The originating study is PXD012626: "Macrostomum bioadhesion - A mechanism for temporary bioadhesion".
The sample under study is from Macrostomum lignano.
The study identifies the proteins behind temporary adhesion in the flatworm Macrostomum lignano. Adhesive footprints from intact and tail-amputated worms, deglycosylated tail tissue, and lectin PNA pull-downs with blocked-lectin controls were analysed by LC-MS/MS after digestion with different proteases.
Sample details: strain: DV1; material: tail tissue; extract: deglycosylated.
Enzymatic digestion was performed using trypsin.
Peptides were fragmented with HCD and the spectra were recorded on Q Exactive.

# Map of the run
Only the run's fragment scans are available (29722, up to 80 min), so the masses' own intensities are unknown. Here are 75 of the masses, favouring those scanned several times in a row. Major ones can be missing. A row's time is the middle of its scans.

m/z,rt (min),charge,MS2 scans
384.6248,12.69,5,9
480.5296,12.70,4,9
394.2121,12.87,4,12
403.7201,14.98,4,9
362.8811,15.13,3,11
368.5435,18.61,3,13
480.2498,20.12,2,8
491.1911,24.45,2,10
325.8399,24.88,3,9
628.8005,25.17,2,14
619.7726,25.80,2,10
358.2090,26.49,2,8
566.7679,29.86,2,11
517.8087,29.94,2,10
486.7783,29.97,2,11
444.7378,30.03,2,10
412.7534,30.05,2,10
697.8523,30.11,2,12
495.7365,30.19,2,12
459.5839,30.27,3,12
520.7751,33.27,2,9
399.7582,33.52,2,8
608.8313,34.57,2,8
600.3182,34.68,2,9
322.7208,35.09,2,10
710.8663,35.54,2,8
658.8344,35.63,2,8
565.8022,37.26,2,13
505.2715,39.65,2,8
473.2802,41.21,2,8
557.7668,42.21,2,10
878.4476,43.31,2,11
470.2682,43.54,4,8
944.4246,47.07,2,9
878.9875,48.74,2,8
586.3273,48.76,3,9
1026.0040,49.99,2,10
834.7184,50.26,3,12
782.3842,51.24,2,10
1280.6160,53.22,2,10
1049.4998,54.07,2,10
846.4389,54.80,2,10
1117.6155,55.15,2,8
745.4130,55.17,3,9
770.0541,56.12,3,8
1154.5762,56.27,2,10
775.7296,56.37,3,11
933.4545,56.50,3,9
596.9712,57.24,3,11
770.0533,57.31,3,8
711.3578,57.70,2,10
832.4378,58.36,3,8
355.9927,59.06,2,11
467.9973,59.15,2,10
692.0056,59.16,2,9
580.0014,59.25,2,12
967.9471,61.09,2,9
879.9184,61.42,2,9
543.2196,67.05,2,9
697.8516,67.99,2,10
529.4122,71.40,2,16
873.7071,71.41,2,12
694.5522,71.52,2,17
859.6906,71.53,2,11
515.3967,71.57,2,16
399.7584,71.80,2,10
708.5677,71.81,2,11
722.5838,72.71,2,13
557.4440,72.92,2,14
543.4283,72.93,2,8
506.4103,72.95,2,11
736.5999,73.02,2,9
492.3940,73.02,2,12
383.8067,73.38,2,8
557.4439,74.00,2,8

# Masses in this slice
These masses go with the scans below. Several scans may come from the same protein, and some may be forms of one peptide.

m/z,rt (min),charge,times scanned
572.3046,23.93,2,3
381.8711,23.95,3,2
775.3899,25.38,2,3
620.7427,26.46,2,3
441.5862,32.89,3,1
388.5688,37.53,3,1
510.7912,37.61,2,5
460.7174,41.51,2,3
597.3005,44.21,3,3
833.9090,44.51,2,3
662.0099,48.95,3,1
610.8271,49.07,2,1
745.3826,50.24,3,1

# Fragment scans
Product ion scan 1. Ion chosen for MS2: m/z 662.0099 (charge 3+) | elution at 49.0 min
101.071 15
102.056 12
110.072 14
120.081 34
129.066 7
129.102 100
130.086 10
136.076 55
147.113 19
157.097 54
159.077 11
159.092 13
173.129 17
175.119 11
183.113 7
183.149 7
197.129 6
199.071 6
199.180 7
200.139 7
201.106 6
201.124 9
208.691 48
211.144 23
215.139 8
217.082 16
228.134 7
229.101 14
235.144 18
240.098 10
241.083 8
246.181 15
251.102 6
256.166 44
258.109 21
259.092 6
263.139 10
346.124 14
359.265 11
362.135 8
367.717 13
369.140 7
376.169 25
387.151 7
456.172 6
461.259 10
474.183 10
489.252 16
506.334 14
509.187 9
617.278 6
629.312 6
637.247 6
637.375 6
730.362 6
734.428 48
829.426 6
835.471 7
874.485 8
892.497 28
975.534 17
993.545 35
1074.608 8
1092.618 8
ID: GVVYSEEQVTGTPMFIVK
Posterior probability: 99%
Interpreted peaks:
101.07 → immonium Q
102.06 → immonium E
120.08 → immonium F
129.10 → a(2)
130.09 → y(1)-NH3
136.08 → immonium Y
147.11 → y(1)
157.10 → b(2)
159.08 → internal-TG
173.13 → internal-VT-CO
183.11 → internal-VT-H2O
199.07 → internal-SE-H2O
200.14 → internal-QV-CO
201.11 → internal-PM-CO
201.12 → internal-VT
217.08 → internal-SE
228.13 → internal-QV
229.10 → internal-PM
235.14 → internal-VY-CO
240.10 → internal-EQ-H2O
241.08 → internal-EE-H2O
246.18 → y(2)
251.10 → internal-YS
256.17 → b(3)
258.11 → internal-EQ
259.09 → internal-EE
263.14 → internal-VY
346.12 → internal-SEE
359.27 → y(3)
367.72 → y(6)(2+)
369.14 → internal-EEQ-H2O
376.17 → internal-PMF
387.15 → internal-EEQ
474.18 → internal-SEEQ
489.25 → internal-PMFI
506.33 → y(4)
509.19 → internal-YSEE
637.38 → y(5)
734.43 → y(6)
835.47 → y(7)
874.49 → y(8)-H2O
892.50 → y(8)
975.53 → y(9)-H2O
993.55 → y(9)
1074.61 → y(10)-H2O
1092.62 → y(10)

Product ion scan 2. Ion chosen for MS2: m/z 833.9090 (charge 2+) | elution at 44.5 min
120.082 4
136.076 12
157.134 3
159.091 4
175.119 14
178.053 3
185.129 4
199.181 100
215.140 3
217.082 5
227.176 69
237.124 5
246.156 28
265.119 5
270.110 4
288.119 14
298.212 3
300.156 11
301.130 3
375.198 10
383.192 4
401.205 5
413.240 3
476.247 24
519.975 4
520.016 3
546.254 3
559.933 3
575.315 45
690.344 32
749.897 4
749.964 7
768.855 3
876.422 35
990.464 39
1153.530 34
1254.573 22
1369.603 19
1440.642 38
ID: ILADTYNWDVTEAR
Posterior probability: 99%
Interpreted peaks:
136.08 → immonium Y
157.13 → internal-LA-CO
159.09 → immonium W
175.12 → y(1)
185.13 → internal-LA
199.18 → a(2)
217.08 → internal-DT
227.18 → b(2)
237.12 → internal-TY-CO
246.16 → y(2)
265.12 → internal-TY
270.11 → internal-ADT-H2O
288.12 → internal-ADT
298.21 → b(3)
300.16 → internal-LAD
301.13 → internal-NW
375.20 → y(3)
401.21 → internal-LADT
413.24 → b(4)
476.25 → y(4)
575.32 → y(5)
690.34 → y(6)
768.86 → y(13)-NH3(2+)
876.42 → y(7)
990.46 → y(8)
1153.53 → y(9)
1254.57 → y(10)
1369.60 → y(11)
1440.64 → y(12)

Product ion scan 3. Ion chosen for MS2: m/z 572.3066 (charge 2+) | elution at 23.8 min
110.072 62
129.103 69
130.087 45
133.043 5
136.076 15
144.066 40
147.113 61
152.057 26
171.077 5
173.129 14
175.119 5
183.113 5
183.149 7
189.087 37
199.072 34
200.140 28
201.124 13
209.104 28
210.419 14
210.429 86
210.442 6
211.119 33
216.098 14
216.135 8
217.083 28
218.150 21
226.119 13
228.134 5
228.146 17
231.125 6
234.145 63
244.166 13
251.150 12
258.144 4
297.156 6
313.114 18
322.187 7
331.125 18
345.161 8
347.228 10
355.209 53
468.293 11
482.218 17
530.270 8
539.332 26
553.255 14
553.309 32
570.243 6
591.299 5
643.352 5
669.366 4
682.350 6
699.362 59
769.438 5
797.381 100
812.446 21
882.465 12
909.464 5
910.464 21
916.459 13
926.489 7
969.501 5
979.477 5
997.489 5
ID: ARPLDEDLSK
Posterior probability: 99%
Interpreted peaks:
129.10 → y(1)-H2O
130.09 → y(1)-NH3
147.11 → y(1)
211.12 → b(2)-NH3
216.14 → y(2)-H2O
228.15 → b(2)
234.15 → y(2)
347.23 → y(3)
553.31 → b(5)
570.24 → internal-PLDED
591.30 → y(5)
682.35 → b(6)
797.38 → b(7)
882.47 → a(8)
910.46 → b(8)
916.46 → y(8)
969.50 → a(9)
979.48 → b(9)-H2O
997.49 → b(9)

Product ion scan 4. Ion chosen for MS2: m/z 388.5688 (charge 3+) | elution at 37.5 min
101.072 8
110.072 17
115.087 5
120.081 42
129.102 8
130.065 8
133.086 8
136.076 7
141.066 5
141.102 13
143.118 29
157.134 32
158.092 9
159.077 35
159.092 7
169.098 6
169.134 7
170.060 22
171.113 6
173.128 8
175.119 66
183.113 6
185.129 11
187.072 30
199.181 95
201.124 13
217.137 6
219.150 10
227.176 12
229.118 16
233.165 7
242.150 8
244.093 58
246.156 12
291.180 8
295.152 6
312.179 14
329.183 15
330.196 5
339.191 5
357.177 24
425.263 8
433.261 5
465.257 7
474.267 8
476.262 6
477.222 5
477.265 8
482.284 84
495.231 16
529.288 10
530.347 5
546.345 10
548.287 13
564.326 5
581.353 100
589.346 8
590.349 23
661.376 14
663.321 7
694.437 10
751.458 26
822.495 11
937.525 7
ID: LIDAGIVGLHR
Posterior probability: 99%
Interpreted peaks:
110.07 → immonium H
143.12 → internal-GI-CO
158.09 → y(1)-NH3
159.08 → internal-DA-CO
171.11 → internal-GI
175.12 → y(1)
187.07 → internal-DA
199.18 → a(2)
201.12 → internal-ID-CO
227.18 → b(2)
229.12 → internal-ID
242.15 → internal-AGI
244.09 → internal-DAG
291.18 → y(5)(2+)
295.15 → y(2)-NH3
312.18 → y(2)
357.18 → internal-IDAG
425.26 → y(3)
465.26 → y(4)-NH3
482.28 → y(4)
564.33 → y(5)-NH3
581.35 → y(5)
694.44 → y(6)
751.46 → y(7)
822.50 → y(8)
937.53 → y(9)

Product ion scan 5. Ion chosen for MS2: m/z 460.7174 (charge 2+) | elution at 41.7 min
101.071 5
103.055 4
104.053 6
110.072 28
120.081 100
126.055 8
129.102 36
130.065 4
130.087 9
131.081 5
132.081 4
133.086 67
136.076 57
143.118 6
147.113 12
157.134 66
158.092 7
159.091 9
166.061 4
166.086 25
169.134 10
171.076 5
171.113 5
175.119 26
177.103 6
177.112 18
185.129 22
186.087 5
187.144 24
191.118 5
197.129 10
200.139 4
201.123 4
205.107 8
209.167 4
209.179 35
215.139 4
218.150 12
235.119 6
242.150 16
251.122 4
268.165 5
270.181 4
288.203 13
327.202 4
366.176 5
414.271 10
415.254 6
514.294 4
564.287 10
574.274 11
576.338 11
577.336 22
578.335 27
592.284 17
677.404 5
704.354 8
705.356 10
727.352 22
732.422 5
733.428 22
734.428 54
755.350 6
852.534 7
ID: unassigned

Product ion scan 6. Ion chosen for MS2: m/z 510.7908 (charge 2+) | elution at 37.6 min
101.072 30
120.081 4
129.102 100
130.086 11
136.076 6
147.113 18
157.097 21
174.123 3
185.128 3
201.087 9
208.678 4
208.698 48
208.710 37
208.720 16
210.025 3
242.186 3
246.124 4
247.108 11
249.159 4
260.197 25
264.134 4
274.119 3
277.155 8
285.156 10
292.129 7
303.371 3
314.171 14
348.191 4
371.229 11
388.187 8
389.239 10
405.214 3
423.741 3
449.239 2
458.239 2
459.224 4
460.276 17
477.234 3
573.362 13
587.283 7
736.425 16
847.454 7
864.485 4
ID: GVQYLAEIK
Posterior probability: 99%
Interpreted peaks:
101.07 → immonium Q
129.10 → a(2)
130.09 → y(1)-NH3
136.08 → immonium Y
147.11 → y(1)
157.10 → b(2)
185.13 → internal-LA
201.09 → internal-AE
242.19 → y(2)-H2O
249.16 → internal-YL-CO
260.20 → y(2)
264.13 → internal-QY-CO
277.16 → internal-YL
285.16 → b(3)
292.13 → internal-QY
314.17 → internal-LAE
348.19 → internal-YLA
371.23 → y(3)-H2O
389.24 → y(3)
405.21 → internal-QYL
423.74 → y(7)-H2O(2+)
460.28 → y(4)
477.23 → internal-YLAE
573.36 → y(5)
736.43 → y(6)
847.45 → y(7)-NH3
864.49 → y(7)

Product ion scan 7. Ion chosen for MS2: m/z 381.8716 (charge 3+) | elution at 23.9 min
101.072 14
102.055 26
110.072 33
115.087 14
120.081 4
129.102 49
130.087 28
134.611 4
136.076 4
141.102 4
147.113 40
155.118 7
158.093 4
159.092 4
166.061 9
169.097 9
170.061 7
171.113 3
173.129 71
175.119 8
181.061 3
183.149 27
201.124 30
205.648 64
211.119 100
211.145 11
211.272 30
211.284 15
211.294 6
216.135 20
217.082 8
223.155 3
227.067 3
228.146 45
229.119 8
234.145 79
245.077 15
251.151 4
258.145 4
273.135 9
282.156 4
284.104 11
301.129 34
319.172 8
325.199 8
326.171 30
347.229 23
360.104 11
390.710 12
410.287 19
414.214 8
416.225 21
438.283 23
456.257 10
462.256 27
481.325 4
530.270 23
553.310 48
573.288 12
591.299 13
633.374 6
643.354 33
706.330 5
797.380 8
The same neutral mass as scan 3, at another charge and at about the same time. Recurring here: scan 3's b(2), b(5), b(7), y(1), y(2), y(3) and y(5).
ID: ARPLDEDLSK
Posterior probability: 99%
Interpreted peaks:
102.06 → immonium E
129.10 → y(1)-H2O
130.09 → y(1)-NH3
147.11 → y(1)
211.12 → b(2)-NH3
216.14 → y(2)-H2O
228.15 → b(2)
234.15 → y(2)
325.20 → b(3)
326.17 → internal-PLD
347.23 → y(3)
360.10 → internal-DED
410.29 → a(4)
438.28 → b(4)
462.26 → y(4)
553.31 → b(5)
573.29 → y(5)-H2O
591.30 → y(5)
706.33 → y(6)
797.38 → b(7)

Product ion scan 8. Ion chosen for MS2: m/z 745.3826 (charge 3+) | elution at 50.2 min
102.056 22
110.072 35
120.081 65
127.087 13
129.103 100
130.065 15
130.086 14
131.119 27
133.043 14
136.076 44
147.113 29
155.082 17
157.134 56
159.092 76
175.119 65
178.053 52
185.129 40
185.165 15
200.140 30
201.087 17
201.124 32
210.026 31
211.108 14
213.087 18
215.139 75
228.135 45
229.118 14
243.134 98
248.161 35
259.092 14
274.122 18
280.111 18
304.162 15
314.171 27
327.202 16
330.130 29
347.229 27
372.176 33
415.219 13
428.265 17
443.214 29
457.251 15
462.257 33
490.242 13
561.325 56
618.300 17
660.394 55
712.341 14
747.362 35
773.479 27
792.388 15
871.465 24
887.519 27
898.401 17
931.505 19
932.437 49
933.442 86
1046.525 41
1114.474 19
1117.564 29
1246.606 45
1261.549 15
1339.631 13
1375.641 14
ID: KIWC(cam)FGPDTNGANLVVDVTK
Posterior probability: 99%
Interpreted peaks:
120.08 → immonium F
129.10 → y(1)-H2O
130.09 → y(1)-NH3
133.04 → immonium C(cam)
147.11 → y(1)
159.09 → immonium W
248.16 → y(2)
314.17 → internal-VVD
327.20 → internal-NLV
347.23 → y(3)
415.22 → internal-VDVT
428.27 → b(3)
462.26 → y(4)
561.33 → y(5)
660.39 → y(6)
773.48 → y(7)
792.39 → b(6)
887.52 → y(8)
1117.56 → precursor(2+)
Apparently also in the isolation window: IEEALWQQWER, 2+, precursor 744.37. Ions: y(1) 175.12, b(2) 243.13, y(2) 304.16, b(3) 372.18, b(4) 443.21, y(3) 490.24, y(4) 618.30, y(6) 932.44

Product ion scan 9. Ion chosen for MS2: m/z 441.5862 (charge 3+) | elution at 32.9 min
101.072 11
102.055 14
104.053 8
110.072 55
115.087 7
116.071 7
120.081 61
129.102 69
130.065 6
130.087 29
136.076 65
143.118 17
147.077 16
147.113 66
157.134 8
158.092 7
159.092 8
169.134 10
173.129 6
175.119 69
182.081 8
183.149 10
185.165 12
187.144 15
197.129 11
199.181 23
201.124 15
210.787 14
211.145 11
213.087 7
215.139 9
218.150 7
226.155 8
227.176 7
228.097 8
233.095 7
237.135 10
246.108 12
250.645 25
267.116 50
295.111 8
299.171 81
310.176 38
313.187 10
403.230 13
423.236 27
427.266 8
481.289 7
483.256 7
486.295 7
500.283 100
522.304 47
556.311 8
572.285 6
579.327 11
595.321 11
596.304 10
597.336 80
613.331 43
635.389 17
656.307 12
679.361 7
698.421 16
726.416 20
ID: KGLQEGIPPLDR
Posterior probability: 99%
Interpreted peaks:
101.07 → immonium Q
102.06 → immonium E
158.09 → y(1)-NH3
175.12 → y(1)
250.65 → y(4)(2+)
299.17 → y(5)(2+)
403.23 → y(3)
427.27 → b(4)
483.26 → y(4)-NH3
500.28 → y(4)
556.31 → b(5)
579.33 → y(5)-H2O
595.32 → b(6)-H2O
596.30 → b(6)-NH3
597.34 → y(5)
613.33 → b(6)
698.42 → a(7)
726.42 → b(7)

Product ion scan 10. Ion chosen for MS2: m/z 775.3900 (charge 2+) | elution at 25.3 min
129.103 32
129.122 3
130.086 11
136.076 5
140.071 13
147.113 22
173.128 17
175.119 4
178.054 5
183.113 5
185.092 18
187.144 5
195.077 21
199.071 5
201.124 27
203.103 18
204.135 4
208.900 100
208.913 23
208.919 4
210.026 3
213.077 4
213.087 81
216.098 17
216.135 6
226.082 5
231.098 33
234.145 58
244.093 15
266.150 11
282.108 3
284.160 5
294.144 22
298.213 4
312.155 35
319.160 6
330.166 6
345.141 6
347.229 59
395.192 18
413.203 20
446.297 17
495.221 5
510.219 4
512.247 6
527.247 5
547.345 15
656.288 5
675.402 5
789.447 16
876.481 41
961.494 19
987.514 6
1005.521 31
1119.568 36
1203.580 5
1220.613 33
ID: ETVTNESNQTVLSK
Posterior probability: 99%
Interpreted peaks:
129.10 → y(1)-H2O
130.09 → y(1)-NH3
147.11 → y(1)
173.13 → internal-TV-CO
183.11 → internal-TV-H2O
201.12 → internal-TV
203.10 → a(2)
213.09 → b(2)-H2O
216.10 → internal-TN
216.14 → y(2)-H2O
226.08 → internal-NE-H2O
231.10 → b(2)
234.15 → y(2)
244.09 → internal-NE
312.16 → b(3)-H2O
330.17 → b(3)
345.14 → internal-TNE
347.23 → y(3)
413.20 → b(4)-H2O
446.30 → y(4)
527.25 → b(5)-H2O
547.35 → y(5)
656.29 → b(6)-H2O
675.40 → y(6)
789.45 → y(7)
876.48 → y(8)
987.51 → y(9)-H2O
1005.52 → y(9)
1119.57 → y(10)
1203.58 → y(11)-NH3
1220.61 → y(11)

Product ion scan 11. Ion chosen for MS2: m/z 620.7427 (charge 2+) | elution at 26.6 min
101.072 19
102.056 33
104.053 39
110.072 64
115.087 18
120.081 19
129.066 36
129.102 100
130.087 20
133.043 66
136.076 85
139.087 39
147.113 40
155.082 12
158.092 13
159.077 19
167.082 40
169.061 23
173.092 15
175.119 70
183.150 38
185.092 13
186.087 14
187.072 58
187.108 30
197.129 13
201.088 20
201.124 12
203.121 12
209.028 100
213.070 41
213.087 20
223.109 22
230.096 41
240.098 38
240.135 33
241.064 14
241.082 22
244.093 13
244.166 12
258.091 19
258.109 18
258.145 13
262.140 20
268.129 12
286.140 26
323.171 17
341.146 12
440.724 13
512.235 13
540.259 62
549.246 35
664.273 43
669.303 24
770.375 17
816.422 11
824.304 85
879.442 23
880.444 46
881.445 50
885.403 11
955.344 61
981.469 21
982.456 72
ID: EGVMC(cam)DENMR
Posterior probability: 99%
Interpreted peaks:
102.06 → a(1)
104.05 → immonium M
133.04 → immonium C(cam)
158.09 → y(1)-NH3
159.08 → a(2)
169.06 → b(2)-H2O
175.12 → y(1)
187.07 → b(2)
258.15 → a(3)
268.13 → b(3)-H2O
286.14 → b(3)
549.25 → y(4)
664.27 → y(5)
824.30 → y(6)
955.34 → y(7)

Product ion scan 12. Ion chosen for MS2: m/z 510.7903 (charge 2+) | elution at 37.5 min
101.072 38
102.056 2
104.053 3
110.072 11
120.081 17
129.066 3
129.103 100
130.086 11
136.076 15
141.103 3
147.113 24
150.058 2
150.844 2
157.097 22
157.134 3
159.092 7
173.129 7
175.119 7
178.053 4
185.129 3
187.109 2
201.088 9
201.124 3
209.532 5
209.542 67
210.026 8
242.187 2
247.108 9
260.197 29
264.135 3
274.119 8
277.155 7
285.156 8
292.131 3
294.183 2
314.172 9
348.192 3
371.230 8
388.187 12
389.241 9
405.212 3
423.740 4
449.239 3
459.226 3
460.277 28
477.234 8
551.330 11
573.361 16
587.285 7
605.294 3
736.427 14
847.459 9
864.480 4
The same precursor as scan 6 and at about the same time. Recurring here: scan 6's b(3), y(1), y(2), y(3), y(4), y(5), y(6) and y(7).
ID: GVQYLAEIK
Posterior probability: 99%
Interpreted peaks:
101.07 → immonium Q
102.06 → immonium E
129.10 → a(2)
130.09 → y(1)-NH3
136.08 → immonium Y
147.11 → y(1)
157.10 → b(2)
157.13 → internal-LA-CO
185.13 → internal-LA
201.09 → internal-AE
242.19 → y(2)-H2O
260.20 → y(2)
264.14 → internal-QY-CO
277.16 → internal-YL
285.16 → b(3)
292.13 → internal-QY
314.17 → internal-LAE
348.19 → internal-YLA
371.23 → y(3)-H2O
389.24 → y(3)
405.21 → internal-QYL
423.74 → y(7)-H2O(2+)
460.28 → y(4)
477.23 → internal-YLAE
573.36 → y(5)
736.43 → y(6)
847.46 → y(7)-NH3
864.48 → y(7)

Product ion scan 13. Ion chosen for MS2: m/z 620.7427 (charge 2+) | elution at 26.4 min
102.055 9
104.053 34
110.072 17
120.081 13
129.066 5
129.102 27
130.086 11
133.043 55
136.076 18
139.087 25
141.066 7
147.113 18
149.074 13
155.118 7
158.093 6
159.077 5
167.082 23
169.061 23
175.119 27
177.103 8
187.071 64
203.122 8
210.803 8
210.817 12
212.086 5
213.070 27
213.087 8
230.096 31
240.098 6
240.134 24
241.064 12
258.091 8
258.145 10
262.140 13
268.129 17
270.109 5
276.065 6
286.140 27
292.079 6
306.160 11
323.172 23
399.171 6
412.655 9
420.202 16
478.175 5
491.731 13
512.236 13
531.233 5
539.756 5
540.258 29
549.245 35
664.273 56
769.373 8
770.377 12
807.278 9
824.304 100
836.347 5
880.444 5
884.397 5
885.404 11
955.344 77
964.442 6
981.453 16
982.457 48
The same precursor as scan 11 and at about the same time. Shared peaks include scan 11's b(2), b(3), y(1), y(4), y(5), y(6) and y(7).
ID: EGVMC(cam)DENMR
Posterior probability: 99%
Interpreted peaks:
102.06 → a(1)
104.05 → immonium M
133.04 → immonium C(cam)
158.09 → y(1)-NH3
159.08 → a(2)
169.06 → b(2)-H2O
175.12 → y(1)
187.07 → b(2)
258.15 → a(3)
268.13 → b(3)-H2O
276.07 → internal-C(cam)D
286.14 → b(3)
292.08 → internal-MC(cam)
306.16 → y(2)
399.17 → b(4)-H2O
412.66 → y(6)(2+)
420.20 → y(3)
478.18 → y(7)(2+)
531.23 → y(4)-H2O
549.25 → y(4)
664.27 → y(5)
807.28 → y(6)-NH3
824.30 → y(6)
955.34 → y(7)
Apparently also in the isolation window: C(cam)PPDGSLSYDK, 2+, precursor 619.77. Ions: y(1) 147.11, b(2) 258.09, y(2) 262.14, y(4) 512.24, y(7) 769.37, y(8) 884.40, y(9) 981.45

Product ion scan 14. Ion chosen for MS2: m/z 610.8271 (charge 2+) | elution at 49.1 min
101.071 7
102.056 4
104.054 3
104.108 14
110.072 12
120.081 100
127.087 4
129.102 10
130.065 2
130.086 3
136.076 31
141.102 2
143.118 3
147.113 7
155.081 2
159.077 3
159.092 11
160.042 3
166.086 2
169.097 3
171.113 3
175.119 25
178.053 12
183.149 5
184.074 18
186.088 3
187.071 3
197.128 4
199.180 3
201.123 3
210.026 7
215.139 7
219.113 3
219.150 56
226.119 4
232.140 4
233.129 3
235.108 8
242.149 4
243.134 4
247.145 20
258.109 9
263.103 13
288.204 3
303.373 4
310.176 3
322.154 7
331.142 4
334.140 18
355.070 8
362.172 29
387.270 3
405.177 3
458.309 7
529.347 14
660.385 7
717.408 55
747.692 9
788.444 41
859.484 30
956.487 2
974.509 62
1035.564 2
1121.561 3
ID: VFDAAGMAAVLR
Posterior probability: 99%
Interpreted peaks:
104.05 → immonium M
120.08 → immonium F
143.12 → internal-AV-CO
159.08 → internal-DA-CO
171.11 → internal-AV
175.12 → y(1)
187.07 → internal-DA
219.15 → a(2)
235.11 → internal-FD-CO
242.15 → internal-AAV
247.15 → b(2)
258.11 → internal-DAA
263.10 → internal-FD
288.20 → y(2)
331.14 → internal-AAGM
334.14 → internal-FDA
362.17 → b(3)
387.27 → y(3)
405.18 → internal-FDAA
458.31 → y(4)
529.35 → y(5)
660.39 → y(6)
717.41 → y(7)
788.44 → y(8)
859.48 → y(9)
974.51 → y(10)

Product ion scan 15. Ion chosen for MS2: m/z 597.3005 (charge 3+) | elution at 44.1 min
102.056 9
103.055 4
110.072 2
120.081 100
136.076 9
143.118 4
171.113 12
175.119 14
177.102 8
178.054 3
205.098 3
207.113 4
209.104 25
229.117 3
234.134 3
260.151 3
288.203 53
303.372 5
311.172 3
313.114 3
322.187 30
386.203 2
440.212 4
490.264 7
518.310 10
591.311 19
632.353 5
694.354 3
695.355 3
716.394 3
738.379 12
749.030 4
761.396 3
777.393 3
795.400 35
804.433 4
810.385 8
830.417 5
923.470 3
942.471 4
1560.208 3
ID: AHLPVNESFGFTSDLR
Posterior probability: 99%
Interpreted peaks:
102.06 → immonium E
110.07 → immonium H
120.08 → immonium F
175.12 → y(1)
177.10 → internal-FG-CO
205.10 → internal-FG
209.10 → b(2)
229.12 → internal-DL
288.20 → y(2)
311.17 → internal-PVN
322.19 → b(3)
386.20 → y(3)-NH3
440.21 → internal-PVNE
490.26 → y(4)
518.31 → b(5)
591.31 → y(5)
632.35 → b(6)
738.38 → y(6)
761.40 → b(7)
777.39 → y(7)-H2O
795.40 → y(7)
830.42 → b(8)-H2O
942.47 → y(8)

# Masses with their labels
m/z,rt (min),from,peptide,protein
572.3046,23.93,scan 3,ARPLDEDLSK,Tr-type G domain-containing protein (A0A1I8GCB3)
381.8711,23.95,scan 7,ARPLDEDLSK,Tr-type G domain-containing protein (A0A1I8GCB3)
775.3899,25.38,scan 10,ETVTNESNQTVLSK,Tr-type G domain-containing protein (A0A1I8GCB3)
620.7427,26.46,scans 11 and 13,EGVMC(cam)DENMR,Tr-type G domain-containing protein (A0A1I8GCB3)
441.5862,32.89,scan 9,KGLQEGIPPLDR,Tr-type G domain-containing protein (A0A1I8GCB3)
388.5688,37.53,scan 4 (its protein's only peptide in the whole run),LIDAGIVGLHR,Stress-induced-phosphoprotein 1 (A0A267G9A0) (rests on one peptide)
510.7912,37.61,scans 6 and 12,GVQYLAEIK,Tr-type G domain-containing protein (A0A1I8GCB3)
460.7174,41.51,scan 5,unknown,-
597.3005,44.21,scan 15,AHLPVNESFGFTSDLR,Tr-type G domain-containing protein (A0A1I8GCB3)
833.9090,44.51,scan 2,ILADTYNWDVTEAR,Tr-type G domain-containing protein (A0A1I8GCB3)
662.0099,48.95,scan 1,GVVYSEEQVTGTPMFIVK,Tr-type G domain-containing protein (A0A1I8GCB3)
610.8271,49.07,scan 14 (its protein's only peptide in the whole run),VFDAAGMAAVLR,Phospholipase B-like (A0A267GU40) (rests on one peptide)
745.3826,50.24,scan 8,KIWC(cam)FGPDTNGANLVVDVTK,Tr-type G domain-containing protein (A0A1I8GCB3)

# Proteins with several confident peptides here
- Scans 1, 2, 3, 6, 7, 8, 9, 10, 11, 12, 13 and 15: 9 peptides of Tr-type G domain-containing protein (A0A1I8GCB3). These scans cover residues 572-585, 597-606, 625-667, 680-689, 759-792 and 833-844 of its 849 residues.